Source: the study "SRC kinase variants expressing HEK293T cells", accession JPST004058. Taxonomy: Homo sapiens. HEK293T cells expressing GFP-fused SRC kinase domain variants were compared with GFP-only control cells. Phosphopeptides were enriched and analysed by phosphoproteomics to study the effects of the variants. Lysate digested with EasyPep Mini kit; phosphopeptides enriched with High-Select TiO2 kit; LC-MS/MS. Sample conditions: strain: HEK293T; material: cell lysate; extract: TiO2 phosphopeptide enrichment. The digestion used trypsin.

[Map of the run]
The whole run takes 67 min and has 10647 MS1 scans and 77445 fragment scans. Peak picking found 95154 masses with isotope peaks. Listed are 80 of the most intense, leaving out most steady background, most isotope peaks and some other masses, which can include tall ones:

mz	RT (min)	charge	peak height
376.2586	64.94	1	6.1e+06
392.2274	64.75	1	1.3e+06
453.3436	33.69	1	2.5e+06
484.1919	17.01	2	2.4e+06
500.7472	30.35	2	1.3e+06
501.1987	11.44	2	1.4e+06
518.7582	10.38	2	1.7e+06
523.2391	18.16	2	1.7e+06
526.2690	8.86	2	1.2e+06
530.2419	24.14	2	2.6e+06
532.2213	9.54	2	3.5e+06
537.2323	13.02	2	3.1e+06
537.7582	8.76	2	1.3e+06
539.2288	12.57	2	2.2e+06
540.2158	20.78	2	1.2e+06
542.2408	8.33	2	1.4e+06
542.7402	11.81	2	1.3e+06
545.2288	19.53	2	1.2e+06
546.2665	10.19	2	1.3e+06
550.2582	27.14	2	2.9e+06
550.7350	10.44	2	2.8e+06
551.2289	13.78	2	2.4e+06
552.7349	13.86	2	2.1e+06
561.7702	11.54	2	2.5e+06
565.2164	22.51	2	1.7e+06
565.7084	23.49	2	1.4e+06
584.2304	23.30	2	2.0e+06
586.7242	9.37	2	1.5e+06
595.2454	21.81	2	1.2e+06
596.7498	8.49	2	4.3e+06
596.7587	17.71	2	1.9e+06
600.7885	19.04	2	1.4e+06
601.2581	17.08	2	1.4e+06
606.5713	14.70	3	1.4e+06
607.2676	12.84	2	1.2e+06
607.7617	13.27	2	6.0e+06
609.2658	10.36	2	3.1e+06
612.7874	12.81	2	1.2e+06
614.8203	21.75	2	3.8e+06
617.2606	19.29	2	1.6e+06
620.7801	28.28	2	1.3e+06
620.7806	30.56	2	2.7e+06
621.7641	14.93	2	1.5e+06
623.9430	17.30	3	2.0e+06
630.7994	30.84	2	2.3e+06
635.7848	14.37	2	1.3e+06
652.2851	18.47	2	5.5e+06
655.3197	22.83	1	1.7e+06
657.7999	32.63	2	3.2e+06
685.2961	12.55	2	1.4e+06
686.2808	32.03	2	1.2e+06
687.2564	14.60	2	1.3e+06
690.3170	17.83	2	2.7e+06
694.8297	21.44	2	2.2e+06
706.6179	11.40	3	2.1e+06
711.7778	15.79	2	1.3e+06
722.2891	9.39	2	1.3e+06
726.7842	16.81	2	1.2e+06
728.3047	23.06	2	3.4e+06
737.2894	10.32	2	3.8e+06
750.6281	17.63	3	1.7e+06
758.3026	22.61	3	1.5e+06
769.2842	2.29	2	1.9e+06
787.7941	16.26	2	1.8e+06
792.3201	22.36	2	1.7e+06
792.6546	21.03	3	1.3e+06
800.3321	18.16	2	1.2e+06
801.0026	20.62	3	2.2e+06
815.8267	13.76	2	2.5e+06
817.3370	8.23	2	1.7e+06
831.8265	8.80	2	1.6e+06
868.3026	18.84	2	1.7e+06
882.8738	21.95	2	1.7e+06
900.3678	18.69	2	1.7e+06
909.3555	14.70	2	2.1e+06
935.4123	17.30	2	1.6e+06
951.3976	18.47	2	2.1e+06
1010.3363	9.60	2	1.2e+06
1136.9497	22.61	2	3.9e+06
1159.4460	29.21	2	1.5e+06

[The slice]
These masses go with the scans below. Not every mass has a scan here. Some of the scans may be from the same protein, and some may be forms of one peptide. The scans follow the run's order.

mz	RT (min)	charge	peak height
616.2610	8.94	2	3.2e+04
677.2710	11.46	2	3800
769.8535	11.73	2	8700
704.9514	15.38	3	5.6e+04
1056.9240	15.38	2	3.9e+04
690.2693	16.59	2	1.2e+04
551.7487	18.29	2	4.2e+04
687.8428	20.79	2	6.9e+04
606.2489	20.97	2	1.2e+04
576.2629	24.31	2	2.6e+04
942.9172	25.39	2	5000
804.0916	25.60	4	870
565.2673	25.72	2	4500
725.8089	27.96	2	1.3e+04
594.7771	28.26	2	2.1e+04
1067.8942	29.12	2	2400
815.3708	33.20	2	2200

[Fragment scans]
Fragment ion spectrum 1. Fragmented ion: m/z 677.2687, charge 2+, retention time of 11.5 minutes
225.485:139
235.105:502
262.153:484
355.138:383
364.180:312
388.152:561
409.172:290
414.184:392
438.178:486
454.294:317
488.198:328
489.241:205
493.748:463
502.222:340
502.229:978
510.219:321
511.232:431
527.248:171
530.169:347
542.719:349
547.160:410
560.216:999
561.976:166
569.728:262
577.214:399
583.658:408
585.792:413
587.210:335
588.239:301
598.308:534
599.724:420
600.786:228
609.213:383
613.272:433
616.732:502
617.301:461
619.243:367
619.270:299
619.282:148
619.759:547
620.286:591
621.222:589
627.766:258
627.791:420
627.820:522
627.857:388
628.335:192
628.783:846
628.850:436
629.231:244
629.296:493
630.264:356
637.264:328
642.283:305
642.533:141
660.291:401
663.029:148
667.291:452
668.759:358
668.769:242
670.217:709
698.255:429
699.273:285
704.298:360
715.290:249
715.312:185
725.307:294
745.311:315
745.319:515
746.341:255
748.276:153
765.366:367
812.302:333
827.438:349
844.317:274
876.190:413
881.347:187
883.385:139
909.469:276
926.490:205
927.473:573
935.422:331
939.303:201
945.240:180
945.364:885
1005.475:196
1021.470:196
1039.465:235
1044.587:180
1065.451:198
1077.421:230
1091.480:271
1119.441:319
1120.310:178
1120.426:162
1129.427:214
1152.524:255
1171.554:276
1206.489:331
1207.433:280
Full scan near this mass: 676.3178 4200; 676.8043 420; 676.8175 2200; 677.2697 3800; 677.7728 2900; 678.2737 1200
Annotation: y2 +SR 262.15 | y5 +S(+79.97)SA 587.21 | y6 +Q 715.29 | y7 +E 844.32 | y8 +T 945.36 | y10 +SS 1119.44 | y10++ 560.22 | b2 +FS 235.11 | b4 +SS 409.17 | b5 +T 510.22 | y5-H3PO4 489.24 | y6-H3PO4 617.30 | y6-NH3 698.26 | y7-H3PO4 746.34 | y10-H3PO4 1021.47 | y10-H3PO4++ 511.23 | precursor-NH3++ 668.76
Candidate peptides: {"FSSSTEQS(+79.97)SASR": "low, 50%", "FSSSTEQSS(+79.97)ASR": "very low, 25%", "FSSSTEQSSAS(+79.97)R": "very low, 20%"}
Localization is not certain.
Source protein: Segment polarity protein dishevelled homolog DVL-2 (DVL2, O14641) (or a close relative)

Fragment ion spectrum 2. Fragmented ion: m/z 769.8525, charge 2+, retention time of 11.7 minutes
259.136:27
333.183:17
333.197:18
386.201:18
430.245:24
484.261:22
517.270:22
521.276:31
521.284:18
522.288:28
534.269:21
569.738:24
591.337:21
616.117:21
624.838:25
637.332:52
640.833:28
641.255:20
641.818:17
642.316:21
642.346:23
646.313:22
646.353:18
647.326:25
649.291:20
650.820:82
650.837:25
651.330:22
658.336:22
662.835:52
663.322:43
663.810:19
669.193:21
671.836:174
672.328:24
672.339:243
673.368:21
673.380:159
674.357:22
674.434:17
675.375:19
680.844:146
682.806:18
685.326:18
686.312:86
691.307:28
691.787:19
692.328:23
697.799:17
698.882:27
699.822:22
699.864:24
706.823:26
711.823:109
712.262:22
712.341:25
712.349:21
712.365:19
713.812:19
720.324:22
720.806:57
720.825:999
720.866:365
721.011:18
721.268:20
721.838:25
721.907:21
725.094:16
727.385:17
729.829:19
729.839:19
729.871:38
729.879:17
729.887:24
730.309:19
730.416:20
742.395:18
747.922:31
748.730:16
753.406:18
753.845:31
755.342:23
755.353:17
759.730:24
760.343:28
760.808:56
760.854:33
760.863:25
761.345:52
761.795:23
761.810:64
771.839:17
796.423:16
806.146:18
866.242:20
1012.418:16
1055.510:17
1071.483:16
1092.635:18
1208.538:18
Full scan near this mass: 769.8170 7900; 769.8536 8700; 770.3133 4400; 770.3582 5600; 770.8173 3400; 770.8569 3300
Annotation: y3 +TGR 333.18 | y6 +PSE 646.31 | y14++ 720.32 | b5 386.20 | b14++ 682.81 | y10-H3PO4 1055.51 | precursor-H3PO4++ 720.87 | precursor-H2O++ 760.85 | precursor-NH3++ 761.35
Candidate peptides: {"VGSAAPSRS(+79.97)PSETGR": "low, 55%", "VGSAAPS(+79.97)RSPSETGR": "very low, 30%", "something unlisted": "very low, 15%"}
Localization is not certain.
Source protein: Protein FAM8A1 (FAM8A1, Q9UBU6)

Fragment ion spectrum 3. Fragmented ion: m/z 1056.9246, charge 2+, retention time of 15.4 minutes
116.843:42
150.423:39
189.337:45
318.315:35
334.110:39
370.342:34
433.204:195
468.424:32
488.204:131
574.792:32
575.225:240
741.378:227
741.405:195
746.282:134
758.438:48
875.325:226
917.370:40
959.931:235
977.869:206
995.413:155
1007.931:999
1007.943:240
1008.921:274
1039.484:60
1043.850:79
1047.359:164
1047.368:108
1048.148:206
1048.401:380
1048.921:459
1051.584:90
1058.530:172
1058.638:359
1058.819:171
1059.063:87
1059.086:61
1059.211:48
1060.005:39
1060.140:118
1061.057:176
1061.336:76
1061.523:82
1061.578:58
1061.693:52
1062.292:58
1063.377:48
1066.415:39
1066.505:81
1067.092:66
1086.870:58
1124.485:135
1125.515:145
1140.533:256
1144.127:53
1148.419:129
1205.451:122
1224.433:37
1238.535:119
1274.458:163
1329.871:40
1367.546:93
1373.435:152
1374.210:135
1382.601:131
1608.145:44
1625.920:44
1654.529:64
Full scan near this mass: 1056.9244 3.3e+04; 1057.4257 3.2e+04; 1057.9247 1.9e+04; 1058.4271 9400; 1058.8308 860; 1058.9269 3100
Annotation: y6 741.41 | y11 1238.54 | y12 +E 1367.55 | b4 488.20 | b6 +EE 746.28 | b7 +E 875.33 | b9 +DG 1047.37 | b10 +T 1148.42 | b11 +G 1205.45 | y11-H3PO4 1140.53 | b12-H3PO4 1274.46 | precursor-H3PO4++ 1007.93 | precursor-NH3++ 1048.40
Candidate peptides: {"DDKEEEEDGTGS(+79.97)PQLNNR": "fairly high, 90%"}
Source protein: Beta-arrestin-1 (ARRB1, P49407)

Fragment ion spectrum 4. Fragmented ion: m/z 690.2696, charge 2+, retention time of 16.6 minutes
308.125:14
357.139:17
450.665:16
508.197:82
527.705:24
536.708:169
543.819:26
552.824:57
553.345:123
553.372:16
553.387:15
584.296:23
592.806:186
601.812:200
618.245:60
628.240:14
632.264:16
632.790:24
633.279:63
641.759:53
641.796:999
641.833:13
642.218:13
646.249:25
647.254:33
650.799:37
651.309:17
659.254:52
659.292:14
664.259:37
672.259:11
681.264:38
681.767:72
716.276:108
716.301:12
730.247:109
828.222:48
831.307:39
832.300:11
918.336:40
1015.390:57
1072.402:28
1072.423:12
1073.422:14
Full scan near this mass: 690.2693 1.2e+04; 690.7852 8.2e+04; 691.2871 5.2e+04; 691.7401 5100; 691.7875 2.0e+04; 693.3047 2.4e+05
Annotation: y5 659.25 | y6 +G 716.28 | y7 +D 831.31 | y8 +S 918.34 | y9 +P 1015.39 | y9++ 508.20 | y10 +G 1072.40 | y10++ 536.71 | y11++ +Y 618.25 | b3 +SGY 308.13 | b7 664.26 | y8-H2O++ 450.67 | y10-H2O++ 527.71 | b7-H2O 646.25 | precursor-H2O++ 681.26 | int GPSD 357.14
Candidate peptides: {"SGYGPSDGPSY(+79.97)GR": "high, 98%"}
Source protein: BAG family molecular chaperone regulator 4 (BAG4, O95429)

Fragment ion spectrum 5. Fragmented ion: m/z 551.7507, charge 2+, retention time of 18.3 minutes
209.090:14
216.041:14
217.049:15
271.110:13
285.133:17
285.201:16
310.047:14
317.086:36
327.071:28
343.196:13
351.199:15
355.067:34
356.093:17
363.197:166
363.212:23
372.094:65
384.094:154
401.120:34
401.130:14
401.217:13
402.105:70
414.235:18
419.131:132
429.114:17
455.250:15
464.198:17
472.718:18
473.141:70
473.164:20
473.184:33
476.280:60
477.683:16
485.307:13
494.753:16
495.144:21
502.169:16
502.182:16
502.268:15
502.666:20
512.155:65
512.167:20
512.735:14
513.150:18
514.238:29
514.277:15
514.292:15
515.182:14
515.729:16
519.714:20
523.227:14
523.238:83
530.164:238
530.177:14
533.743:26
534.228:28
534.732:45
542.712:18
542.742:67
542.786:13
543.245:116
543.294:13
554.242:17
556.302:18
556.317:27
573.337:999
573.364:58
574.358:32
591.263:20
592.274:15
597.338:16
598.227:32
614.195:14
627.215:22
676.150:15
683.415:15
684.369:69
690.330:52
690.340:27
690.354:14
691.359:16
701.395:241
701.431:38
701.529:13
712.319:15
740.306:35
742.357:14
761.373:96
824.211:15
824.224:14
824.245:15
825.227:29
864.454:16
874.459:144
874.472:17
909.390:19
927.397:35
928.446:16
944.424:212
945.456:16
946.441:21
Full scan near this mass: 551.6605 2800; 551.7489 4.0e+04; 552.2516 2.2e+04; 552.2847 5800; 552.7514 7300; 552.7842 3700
Annotation: y3 +STR 363.20 | y4 +L 476.28 | y5 +P 573.34 | y6 +Q 701.40 | y6++ 351.20 | y7 +Y(+79.97) 944.42 | y7++ 472.72 | y8++ +T 523.24 | b3 +GTY(+79.97) 402.11 | b4 +Q 530.16 | b5 +P 627.22 | b6 +L 740.31 | y5-NH3 556.30 | y6-NH3 684.37 | y7-NH3 927.40 | y7-NH3++ 464.20 | y8-H2O++ 514.24 | b3-H2O 384.09 | b4-H2O 512.16 | a4 502.17 | precursor-H2O++ 542.74 | precursor-NH3++ 543.25 | int Y(+79.97)Q 372.09 | int TY(+79.97)Q 473.14 | Imm-Y(ph) 216.04
Candidate peptides: {"GTY(+79.97)QPLSTR": "high, 99%"}
Source protein: WD repeat-containing protein 46 (WDR46, O15213)

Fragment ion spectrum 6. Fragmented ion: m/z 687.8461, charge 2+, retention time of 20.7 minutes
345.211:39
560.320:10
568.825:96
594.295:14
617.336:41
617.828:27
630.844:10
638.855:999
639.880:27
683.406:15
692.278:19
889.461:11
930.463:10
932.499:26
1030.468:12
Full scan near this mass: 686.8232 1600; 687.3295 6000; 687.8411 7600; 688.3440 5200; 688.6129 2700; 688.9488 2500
Annotation: y3 +PTK 345.21 | y6 +PQI 683.41 | y10++ 568.83 | b6 692.28 | b9 +PQI 1030.47 | y10-NH3++ 560.32 | b6-H3PO4 594.30 | b9-H3PO4 932.50 | precursor-H3PO4++ 638.86
Candidate peptides: {"AS(+79.97)PEARPQIPTK": "medium, 65%", "something unlisted": "very low, 35%"}
Source protein: MICAL-like protein 1 (MICALL1, Q8N3F8), if the peptide is right

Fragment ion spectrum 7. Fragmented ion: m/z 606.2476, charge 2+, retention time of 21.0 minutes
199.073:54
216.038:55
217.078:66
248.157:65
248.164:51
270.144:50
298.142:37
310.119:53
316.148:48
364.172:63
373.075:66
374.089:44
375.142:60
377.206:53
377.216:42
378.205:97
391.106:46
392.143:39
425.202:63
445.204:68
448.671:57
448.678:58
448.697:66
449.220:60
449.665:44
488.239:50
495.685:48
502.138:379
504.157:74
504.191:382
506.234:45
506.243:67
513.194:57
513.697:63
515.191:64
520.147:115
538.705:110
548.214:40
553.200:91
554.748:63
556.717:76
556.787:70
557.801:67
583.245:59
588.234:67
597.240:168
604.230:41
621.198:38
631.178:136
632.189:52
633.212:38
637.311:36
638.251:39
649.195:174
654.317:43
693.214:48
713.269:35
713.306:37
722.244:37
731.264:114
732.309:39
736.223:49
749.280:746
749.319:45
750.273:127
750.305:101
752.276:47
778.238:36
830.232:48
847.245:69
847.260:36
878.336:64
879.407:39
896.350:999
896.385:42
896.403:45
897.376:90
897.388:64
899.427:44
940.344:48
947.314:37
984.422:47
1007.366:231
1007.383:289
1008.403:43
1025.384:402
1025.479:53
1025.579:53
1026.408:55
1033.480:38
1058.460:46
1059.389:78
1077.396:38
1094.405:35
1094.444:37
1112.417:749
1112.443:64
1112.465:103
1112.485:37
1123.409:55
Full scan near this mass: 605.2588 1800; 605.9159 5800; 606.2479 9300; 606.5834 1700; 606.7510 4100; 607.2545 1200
Annotation: y2 +TK 248.16 | y3 +E 377.21 | y4 +E 506.24 | y5 +Y(+79.97) 749.28 | y5++ 375.14 | y6 +F 896.35 | y6++ 448.68 | y7 +E 1025.38 | y7++ 513.19 | y8 +S 1112.42 | y8++ 556.72 | b3 +VSE 316.15 | y4-H2O 488.24 | y5-H2O 731.26 | y6-H2O 878.34 | y7-H2O 1007.38 | y7-H2O++ 504.19 | y8-H2O 1094.41 | b3-H2O 298.14 | b4-H2O 445.20 | precursor-H2O++ 597.24 | int FY(+79.97) 391.11 | int EFY(+79.97)-H2O 502.14 | int EFY(+79.97) 520.15 | int EFY(+79.97)E 649.20 | y7++ 13C 513.70
Candidate peptides: {"VSEFY(+79.97)EETK": "high, 99%"}
Source protein: Probable bifunctional dTTP/UTP pyrophosphatase/methyltransferase protein (ASMTL, O95671)

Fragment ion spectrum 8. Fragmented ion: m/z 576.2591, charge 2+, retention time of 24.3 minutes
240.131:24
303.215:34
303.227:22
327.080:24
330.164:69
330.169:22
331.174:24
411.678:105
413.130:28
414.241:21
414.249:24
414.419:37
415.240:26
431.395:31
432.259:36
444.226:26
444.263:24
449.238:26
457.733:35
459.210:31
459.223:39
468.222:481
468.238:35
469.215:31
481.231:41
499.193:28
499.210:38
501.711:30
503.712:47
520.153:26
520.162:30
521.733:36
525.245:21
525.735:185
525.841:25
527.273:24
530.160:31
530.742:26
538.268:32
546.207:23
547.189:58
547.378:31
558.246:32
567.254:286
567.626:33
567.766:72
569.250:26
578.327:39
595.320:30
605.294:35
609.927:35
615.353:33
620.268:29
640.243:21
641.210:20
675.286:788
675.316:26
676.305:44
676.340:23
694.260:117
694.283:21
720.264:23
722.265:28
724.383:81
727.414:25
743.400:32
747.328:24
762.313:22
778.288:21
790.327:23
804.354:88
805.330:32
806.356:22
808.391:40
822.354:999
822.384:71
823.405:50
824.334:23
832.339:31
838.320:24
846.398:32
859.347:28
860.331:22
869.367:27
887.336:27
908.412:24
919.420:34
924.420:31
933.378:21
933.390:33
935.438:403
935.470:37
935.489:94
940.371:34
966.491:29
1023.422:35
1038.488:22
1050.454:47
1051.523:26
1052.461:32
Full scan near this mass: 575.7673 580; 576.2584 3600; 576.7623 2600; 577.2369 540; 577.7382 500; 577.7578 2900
Annotation: y2 +RK 303.22 | y3 +E 432.26 | y4 +Y(+79.97) 675.29 | y5 +F 822.35 | y5++ 411.68 | y6 +L 935.44 | y6++ 468.22 | y7++ +D 525.74 | b3 +TDL 330.16 | b5 +FY(+79.97) 720.26 | y3-H2O 414.25 | y5-NH3 805.33 | b4-H2O 459.22 | precursor-H3PO4++ 527.27 | precursor-H2O++ 567.25
Candidate peptides: {"TDLFY(+79.97)ERK": "high, 99%"}
Source protein: PHD finger-like domain-containing protein 5A (PHF5A, Q7RTV0)

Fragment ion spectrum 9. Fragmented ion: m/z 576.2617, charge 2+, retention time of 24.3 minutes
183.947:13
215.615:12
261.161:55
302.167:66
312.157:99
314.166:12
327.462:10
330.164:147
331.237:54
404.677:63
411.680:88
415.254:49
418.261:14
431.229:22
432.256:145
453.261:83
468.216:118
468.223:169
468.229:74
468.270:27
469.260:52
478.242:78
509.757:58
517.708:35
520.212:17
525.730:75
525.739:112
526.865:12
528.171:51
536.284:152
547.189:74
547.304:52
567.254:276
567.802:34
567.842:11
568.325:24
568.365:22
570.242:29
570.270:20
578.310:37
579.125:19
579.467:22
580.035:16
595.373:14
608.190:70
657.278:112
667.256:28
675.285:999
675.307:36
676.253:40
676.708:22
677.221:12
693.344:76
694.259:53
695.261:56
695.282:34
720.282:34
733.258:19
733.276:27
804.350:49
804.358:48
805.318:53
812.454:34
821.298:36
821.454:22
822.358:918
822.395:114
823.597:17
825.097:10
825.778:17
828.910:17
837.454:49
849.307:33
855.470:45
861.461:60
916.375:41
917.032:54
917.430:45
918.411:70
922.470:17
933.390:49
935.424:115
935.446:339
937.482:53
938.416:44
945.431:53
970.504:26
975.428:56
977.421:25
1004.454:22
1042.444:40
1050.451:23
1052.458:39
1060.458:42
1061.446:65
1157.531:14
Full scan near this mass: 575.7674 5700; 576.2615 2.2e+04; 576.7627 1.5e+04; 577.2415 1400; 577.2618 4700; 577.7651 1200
Same precursor as scan 8 and at about the same time. The peaks in common include that scan's b3, y3, y4, y5, y5++, y6, y6++ and y7++.
Annotation: y3 +ERK 432.26 | y4 +Y(+79.97) 675.29 | y5 +F 822.36 | y5++ 411.68 | y6 +L 935.45 | y6++ 468.22 | y7 +D 1050.45 | y7++ 525.74 | b3 +TDL 330.16 | b6 +FY(+79.97)E 849.31 | y4-H2O 657.28 | y5-H2O 804.35 | y5-NH3 805.32 | y6-H2O 917.43 | y6-NH3 918.41 | b3-H2O 312.16 | a3 302.17 | precursor-H2O++ 567.25 | int LF 261.16 | int FY(+79.97)ER 676.25
Candidate peptides: {"TDLFY(+79.97)ERK": "high, 99%"}
Source protein: PHD finger-like domain-containing protein 5A (PHF5A, Q7RTV0)

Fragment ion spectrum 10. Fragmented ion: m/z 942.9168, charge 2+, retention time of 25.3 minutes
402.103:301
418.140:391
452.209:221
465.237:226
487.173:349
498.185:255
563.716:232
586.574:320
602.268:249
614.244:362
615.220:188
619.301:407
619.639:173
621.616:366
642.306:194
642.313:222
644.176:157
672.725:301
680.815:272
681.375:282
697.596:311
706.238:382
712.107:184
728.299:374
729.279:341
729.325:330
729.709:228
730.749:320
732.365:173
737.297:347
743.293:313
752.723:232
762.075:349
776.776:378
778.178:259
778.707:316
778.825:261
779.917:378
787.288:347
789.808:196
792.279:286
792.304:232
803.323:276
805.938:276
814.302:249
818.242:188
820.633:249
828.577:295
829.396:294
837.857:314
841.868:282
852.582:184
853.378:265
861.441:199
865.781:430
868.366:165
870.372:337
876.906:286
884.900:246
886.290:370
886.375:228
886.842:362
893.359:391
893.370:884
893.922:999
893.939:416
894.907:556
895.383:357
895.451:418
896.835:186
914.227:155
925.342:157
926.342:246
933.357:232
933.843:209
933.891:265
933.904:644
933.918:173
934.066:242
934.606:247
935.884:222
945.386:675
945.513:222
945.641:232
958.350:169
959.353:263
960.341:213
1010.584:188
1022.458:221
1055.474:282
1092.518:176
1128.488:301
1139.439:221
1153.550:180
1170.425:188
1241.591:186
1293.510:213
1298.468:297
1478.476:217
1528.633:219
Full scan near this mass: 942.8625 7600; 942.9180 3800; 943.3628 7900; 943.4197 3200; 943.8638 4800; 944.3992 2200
Annotation: none
Candidate peptides: no peptide assigned

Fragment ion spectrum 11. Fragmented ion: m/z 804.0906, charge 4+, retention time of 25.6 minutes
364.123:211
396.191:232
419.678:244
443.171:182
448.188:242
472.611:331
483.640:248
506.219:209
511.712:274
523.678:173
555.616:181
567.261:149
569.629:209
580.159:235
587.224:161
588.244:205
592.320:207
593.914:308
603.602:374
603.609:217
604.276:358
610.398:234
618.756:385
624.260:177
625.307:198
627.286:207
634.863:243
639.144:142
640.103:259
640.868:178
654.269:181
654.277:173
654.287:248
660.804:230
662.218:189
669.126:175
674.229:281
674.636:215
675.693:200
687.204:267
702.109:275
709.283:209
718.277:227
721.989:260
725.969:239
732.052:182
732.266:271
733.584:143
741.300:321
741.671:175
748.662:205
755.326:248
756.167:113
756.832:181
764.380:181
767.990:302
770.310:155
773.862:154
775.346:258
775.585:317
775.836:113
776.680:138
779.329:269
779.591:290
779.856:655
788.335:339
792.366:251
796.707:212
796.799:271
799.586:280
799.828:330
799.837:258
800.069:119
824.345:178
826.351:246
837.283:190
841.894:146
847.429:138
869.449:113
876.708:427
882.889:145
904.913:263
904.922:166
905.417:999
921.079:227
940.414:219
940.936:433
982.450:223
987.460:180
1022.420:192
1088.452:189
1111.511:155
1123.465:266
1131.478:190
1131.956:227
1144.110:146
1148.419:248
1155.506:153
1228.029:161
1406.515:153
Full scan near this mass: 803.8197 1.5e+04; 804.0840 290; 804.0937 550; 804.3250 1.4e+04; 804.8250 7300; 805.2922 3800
Annotation: y17++ 904.91 | y17+++ 603.61 | y18++ +A 940.41 | y18+++ 627.29 | y21++ +S(+79.97)NT 1131.48 | b4 443.17 | b6 +GS 587.22 | b8 +PG 741.30 | b9++ +P 419.68 | b10++ +G 448.19 | y19-NH3++ 982.45 | y24-H2O++ 1228.03 | b14-H3PO4++ 618.76 | b15-H3PO4++ 654.28 | b24-H2O++ 1131.96 | precursor-H3PO4++++ 779.59 | precursor-H2O++++ 799.59 | precursor-NH3++++ 799.83 | precursor-H2O++++ 13C 799.84
Candidate peptides: {"SHMSGSPGPGGS(+79.97)NTAPST(+79.97)PVIGGSDKPGMEEK": "low, 40%", "SHMSGSPGPGGS(+79.97)NTAPS(+79.97)TPVIGGSDKPGMEEK": "very low, 20%", "SHMSGSPGPGGSNT(+79.97)APST(+79.97)PVIGGSDKPGMEEK": "very low, 10%", "SHMSGSPGPGGS(+79.97)NTAPSTPVIGGS(+79.97)DKPGMEEK": "very low, 10%", "something unlisted": "very low, 20%"}
Localization is not certain.
Source protein: Extended synaptotagmin-2 (ESYT2, A0FGR8), if the peptide is right

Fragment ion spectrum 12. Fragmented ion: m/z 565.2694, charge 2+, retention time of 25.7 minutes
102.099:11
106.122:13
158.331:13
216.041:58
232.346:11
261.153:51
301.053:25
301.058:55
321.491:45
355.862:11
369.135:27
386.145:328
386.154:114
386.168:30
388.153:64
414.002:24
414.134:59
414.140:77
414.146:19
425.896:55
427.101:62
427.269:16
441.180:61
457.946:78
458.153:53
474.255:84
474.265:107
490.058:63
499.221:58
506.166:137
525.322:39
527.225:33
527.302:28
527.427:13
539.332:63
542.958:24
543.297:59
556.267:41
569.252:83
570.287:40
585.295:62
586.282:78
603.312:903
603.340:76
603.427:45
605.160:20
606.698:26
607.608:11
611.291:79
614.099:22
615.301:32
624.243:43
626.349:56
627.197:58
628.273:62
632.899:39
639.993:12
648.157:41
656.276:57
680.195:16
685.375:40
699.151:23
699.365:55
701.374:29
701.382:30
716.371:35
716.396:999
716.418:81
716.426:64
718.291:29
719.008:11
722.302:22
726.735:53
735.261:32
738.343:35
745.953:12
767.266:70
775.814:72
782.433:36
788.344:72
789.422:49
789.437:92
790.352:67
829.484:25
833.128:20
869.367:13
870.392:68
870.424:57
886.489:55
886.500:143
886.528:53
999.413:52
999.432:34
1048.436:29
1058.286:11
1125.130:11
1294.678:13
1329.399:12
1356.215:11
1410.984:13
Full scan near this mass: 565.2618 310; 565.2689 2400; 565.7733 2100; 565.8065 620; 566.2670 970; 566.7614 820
Annotation: y2 +NK 261.15 | y4 +NV 474.27 | y5 +E 603.31 | y6 +I 716.40 | y7 +I 829.48 | y8 +G 886.50 | b2 +Y(+79.97)G 301.06 | b3 +I 414.14 | b4 +I 527.23 | b5 +E 656.28 | b7 +NV 869.37 | y5-H2O 585.30 | y5-NH3 586.28 | y6-NH3 699.37 | a1 216.04 | a3 386.15 | a5 628.27 | precursor-H2O++ 556.27
Candidate peptides: {"Y(+79.97)GIIENVNK": "high, 99%"}
Source protein: Meiosis-specific coiled-coil domain-containing protein MEIOC (MEIOC, A2RUB1)

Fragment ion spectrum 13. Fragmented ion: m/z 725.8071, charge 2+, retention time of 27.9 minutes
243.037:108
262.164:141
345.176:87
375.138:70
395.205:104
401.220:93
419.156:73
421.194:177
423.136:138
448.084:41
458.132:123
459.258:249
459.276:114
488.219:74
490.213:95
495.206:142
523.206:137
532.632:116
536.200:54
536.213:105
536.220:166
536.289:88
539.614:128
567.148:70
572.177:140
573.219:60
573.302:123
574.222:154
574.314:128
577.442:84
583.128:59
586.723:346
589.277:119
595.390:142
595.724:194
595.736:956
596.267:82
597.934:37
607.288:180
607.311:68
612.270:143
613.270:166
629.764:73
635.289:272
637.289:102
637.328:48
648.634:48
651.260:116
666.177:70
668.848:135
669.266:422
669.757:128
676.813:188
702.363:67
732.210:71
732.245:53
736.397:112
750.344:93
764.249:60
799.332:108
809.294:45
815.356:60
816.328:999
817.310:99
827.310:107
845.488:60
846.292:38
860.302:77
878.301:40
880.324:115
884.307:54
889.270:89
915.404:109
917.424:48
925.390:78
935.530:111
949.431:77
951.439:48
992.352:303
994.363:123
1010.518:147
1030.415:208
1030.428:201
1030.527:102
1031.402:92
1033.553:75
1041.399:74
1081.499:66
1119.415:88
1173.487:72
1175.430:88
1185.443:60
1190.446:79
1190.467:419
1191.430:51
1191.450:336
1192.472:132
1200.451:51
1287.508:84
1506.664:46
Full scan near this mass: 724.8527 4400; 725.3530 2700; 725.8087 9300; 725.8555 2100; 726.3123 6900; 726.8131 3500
Annotation: y4 459.26 | y5 +N 573.30 | y6 +Y(+79.97) 816.33 | y7 +V 915.40 | y8 +D 1030.43 | y9 +C(+57.02) 1190.45 | y9++ 595.74 | y10++ +F 669.27 | b3 +LFC(+57.02) 421.19 | b4 +D 536.22 | b5 +V 635.29 | b7 +Y(+79.97)N 992.35 | y3-NH3 345.18 | y9-H2O++ 586.72 | b6-H2O 860.30 | b9-NH3 1200.45 | precursor-H3PO4++ 676.81 | int FC(+57.02)D 423.14 | int DVY(+79.97) 458.13 | int DVY(+79.97)N 572.18
Candidate peptides: {"LFC(+57.02)DVY(+79.97)NPQSK": "high, 99%"}
Source protein: CXXC-type zinc finger protein 1 (CXXC1, Q9P0U4)

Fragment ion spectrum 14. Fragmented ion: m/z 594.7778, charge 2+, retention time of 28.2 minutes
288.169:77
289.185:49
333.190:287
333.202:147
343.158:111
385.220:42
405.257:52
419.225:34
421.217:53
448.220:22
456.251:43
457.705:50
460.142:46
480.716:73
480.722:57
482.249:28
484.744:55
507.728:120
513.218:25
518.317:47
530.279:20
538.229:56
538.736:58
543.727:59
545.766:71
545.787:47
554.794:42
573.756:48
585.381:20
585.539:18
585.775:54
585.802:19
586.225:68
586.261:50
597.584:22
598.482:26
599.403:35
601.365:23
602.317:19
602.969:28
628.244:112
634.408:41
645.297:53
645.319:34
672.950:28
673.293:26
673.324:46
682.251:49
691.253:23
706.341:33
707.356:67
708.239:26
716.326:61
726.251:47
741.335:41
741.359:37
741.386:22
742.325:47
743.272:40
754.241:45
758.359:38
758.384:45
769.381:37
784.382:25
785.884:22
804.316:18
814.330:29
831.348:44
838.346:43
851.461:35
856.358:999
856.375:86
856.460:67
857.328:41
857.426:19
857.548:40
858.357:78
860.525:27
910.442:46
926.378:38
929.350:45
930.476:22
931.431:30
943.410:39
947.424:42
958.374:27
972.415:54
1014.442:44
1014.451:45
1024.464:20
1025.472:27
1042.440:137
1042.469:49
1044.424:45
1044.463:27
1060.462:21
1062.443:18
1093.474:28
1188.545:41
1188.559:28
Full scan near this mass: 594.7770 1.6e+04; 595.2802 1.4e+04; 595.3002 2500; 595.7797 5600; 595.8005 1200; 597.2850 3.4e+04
Annotation: y2 +WK 333.19 | y3 +D 448.22 | y4 +Y(+79.97) 691.25 | y6++ +RL 480.72 | y7++ +D 538.23 | b3 +IDR 385.22 | b5 +LY(+79.97) 741.34 | b6 +D 856.36 | b7 +W 1042.44 | y6-NH3 943.41 | b6-H2O 838.35 | b7-NH3++ 513.22 | a7 1014.44 | precursor-H3PO4++ 545.79 | precursor-H2O++ 585.78 | precursor-NH3++ 586.26 | precursor 1188.55 | y7++ 13C 538.74
Candidate peptides: {"IDRLY(+79.97)DWK": "high, 99%"}
Source protein: Eukaryotic translation initiation factor 5B (EIF5B, O60841)

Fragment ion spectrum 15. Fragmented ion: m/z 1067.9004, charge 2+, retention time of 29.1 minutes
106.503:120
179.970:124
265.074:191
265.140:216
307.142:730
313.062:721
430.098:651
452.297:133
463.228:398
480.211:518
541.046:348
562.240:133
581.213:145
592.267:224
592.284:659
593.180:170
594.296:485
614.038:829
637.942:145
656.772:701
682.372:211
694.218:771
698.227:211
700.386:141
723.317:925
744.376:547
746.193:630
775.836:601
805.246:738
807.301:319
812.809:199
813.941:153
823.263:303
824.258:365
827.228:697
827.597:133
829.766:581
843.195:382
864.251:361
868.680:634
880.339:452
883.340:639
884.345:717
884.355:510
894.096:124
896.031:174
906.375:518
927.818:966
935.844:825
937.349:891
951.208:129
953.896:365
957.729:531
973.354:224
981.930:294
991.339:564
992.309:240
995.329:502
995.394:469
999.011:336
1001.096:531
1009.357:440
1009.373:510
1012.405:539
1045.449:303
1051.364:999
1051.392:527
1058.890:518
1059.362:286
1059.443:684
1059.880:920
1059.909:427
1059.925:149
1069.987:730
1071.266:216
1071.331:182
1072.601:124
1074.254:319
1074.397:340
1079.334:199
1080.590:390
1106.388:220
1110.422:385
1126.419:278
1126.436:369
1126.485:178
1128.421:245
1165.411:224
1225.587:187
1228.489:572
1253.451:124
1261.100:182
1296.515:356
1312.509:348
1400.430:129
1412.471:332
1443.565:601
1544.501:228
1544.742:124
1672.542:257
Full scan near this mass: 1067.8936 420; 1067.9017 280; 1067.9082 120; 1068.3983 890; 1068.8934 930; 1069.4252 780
Annotation: y2 +C(+57.02)K 307.14 | y4 +GV 463.23 | y5 +E 592.28 | y6 +M 723.32 | y7 +C(+57.02) 883.34 | y8 +E 1012.41 | y9 +N 1126.44 | y11 +SV 1312.51 | y11++ 656.77 | y15++ 935.84 | b5 694.22 | b6 +E 823.26 | b8 +SV 1009.36 | b11 +NEC(+57.02) 1412.47 | b13 +ME 1672.54 | b6-H2O 805.25 | b8-H2O 991.34 | b9-NH3 1106.39 | precursor-H2O++ 1058.89 | precursor-NH3++ 1059.36 | y7 13C 884.35
Candidate peptides: {"TYADY(+79.97)ESVNEC(+57.02)MEGVC(+57.02)K": "fairly high, 95%"}
Source protein: Enhancer of rudimentary homolog (ERH, P84090)

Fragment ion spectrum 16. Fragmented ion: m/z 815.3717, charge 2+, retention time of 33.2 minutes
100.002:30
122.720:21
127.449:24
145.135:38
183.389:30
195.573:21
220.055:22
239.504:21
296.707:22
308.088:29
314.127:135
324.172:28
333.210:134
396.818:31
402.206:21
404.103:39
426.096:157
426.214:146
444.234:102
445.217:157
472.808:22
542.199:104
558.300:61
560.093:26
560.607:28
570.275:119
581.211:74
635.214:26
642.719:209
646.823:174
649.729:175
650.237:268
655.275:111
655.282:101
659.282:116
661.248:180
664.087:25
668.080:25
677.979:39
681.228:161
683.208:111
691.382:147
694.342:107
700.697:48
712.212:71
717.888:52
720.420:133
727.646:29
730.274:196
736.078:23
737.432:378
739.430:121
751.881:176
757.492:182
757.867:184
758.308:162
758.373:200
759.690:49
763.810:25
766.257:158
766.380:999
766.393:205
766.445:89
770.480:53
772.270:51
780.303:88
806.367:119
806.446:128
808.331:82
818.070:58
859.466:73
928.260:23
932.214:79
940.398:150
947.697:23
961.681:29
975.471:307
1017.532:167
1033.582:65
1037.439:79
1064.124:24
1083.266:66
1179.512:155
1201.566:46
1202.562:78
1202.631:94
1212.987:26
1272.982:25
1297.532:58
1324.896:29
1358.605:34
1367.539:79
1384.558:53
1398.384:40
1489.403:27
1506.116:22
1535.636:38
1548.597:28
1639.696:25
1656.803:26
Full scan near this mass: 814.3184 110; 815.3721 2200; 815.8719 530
Annotation: y3 +SVK 333.21 | y7 737.43 | y9 +AS(+79.97) 975.47 | b6 655.28 | b12 1297.53 | b13 +S 1384.56 | y8-H3PO4 806.45 | precursor-H3PO4++ 766.38 | precursor-H2O++ 806.37
Candidate peptides: {"S(+79.97)SSSLLAS(+79.97)PGHISVK": "medium, 80%", "something unlisted": "very low, 20%"}
Source protein: Extended synaptotagmin-2 (ESYT2, A0FGR8), if the peptide is right

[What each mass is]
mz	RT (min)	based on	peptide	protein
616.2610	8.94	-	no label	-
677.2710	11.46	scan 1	FSSSTEQS(+79.97)SASR (site uncertain)	DVL2 (or a close relative)
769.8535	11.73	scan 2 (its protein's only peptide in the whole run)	VGSAAPSRS(+79.97)PSETGR (site uncertain)	FAM8A1 (rests on one peptide)
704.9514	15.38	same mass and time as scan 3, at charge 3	DDKEEEEDGTGS(+79.97)PQLNNR	ARRB1
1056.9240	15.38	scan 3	DDKEEEEDGTGS(+79.97)PQLNNR	ARRB1
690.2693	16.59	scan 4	SGYGPSDGPSY(+79.97)GR	BAG4
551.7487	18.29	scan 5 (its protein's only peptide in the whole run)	GTY(+79.97)QPLSTR	WDR46 (rests on one peptide)
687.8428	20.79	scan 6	AS(+79.97)PEARPQIPTK (uncertain)	MICALL1, if the peptide is right
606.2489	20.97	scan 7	VSEFY(+79.97)EETK	ASMTL
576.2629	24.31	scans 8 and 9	TDLFY(+79.97)ERK	PHF5A
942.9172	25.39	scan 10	no label	-
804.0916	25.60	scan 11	SHMSGSPGPGGS(+79.97)NTAPST(+79.97)PVIGGSDKPGMEEK (only a guess)	ESYT2, if the peptide is right
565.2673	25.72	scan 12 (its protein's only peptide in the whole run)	Y(+79.97)GIIENVNK	MEIOC (rests on one peptide)
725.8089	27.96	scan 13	LFC(+57.02)DVY(+79.97)NPQSK	CXXC1
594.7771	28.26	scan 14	IDRLY(+79.97)DWK	EIF5B
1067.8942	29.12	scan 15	TYADY(+79.97)ESVNEC(+57.02)MEGVC(+57.02)K	ERH
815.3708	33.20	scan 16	S(+79.97)SSSLLAS(+79.97)PGHISVK (uncertain)	ESYT2, if the peptide is right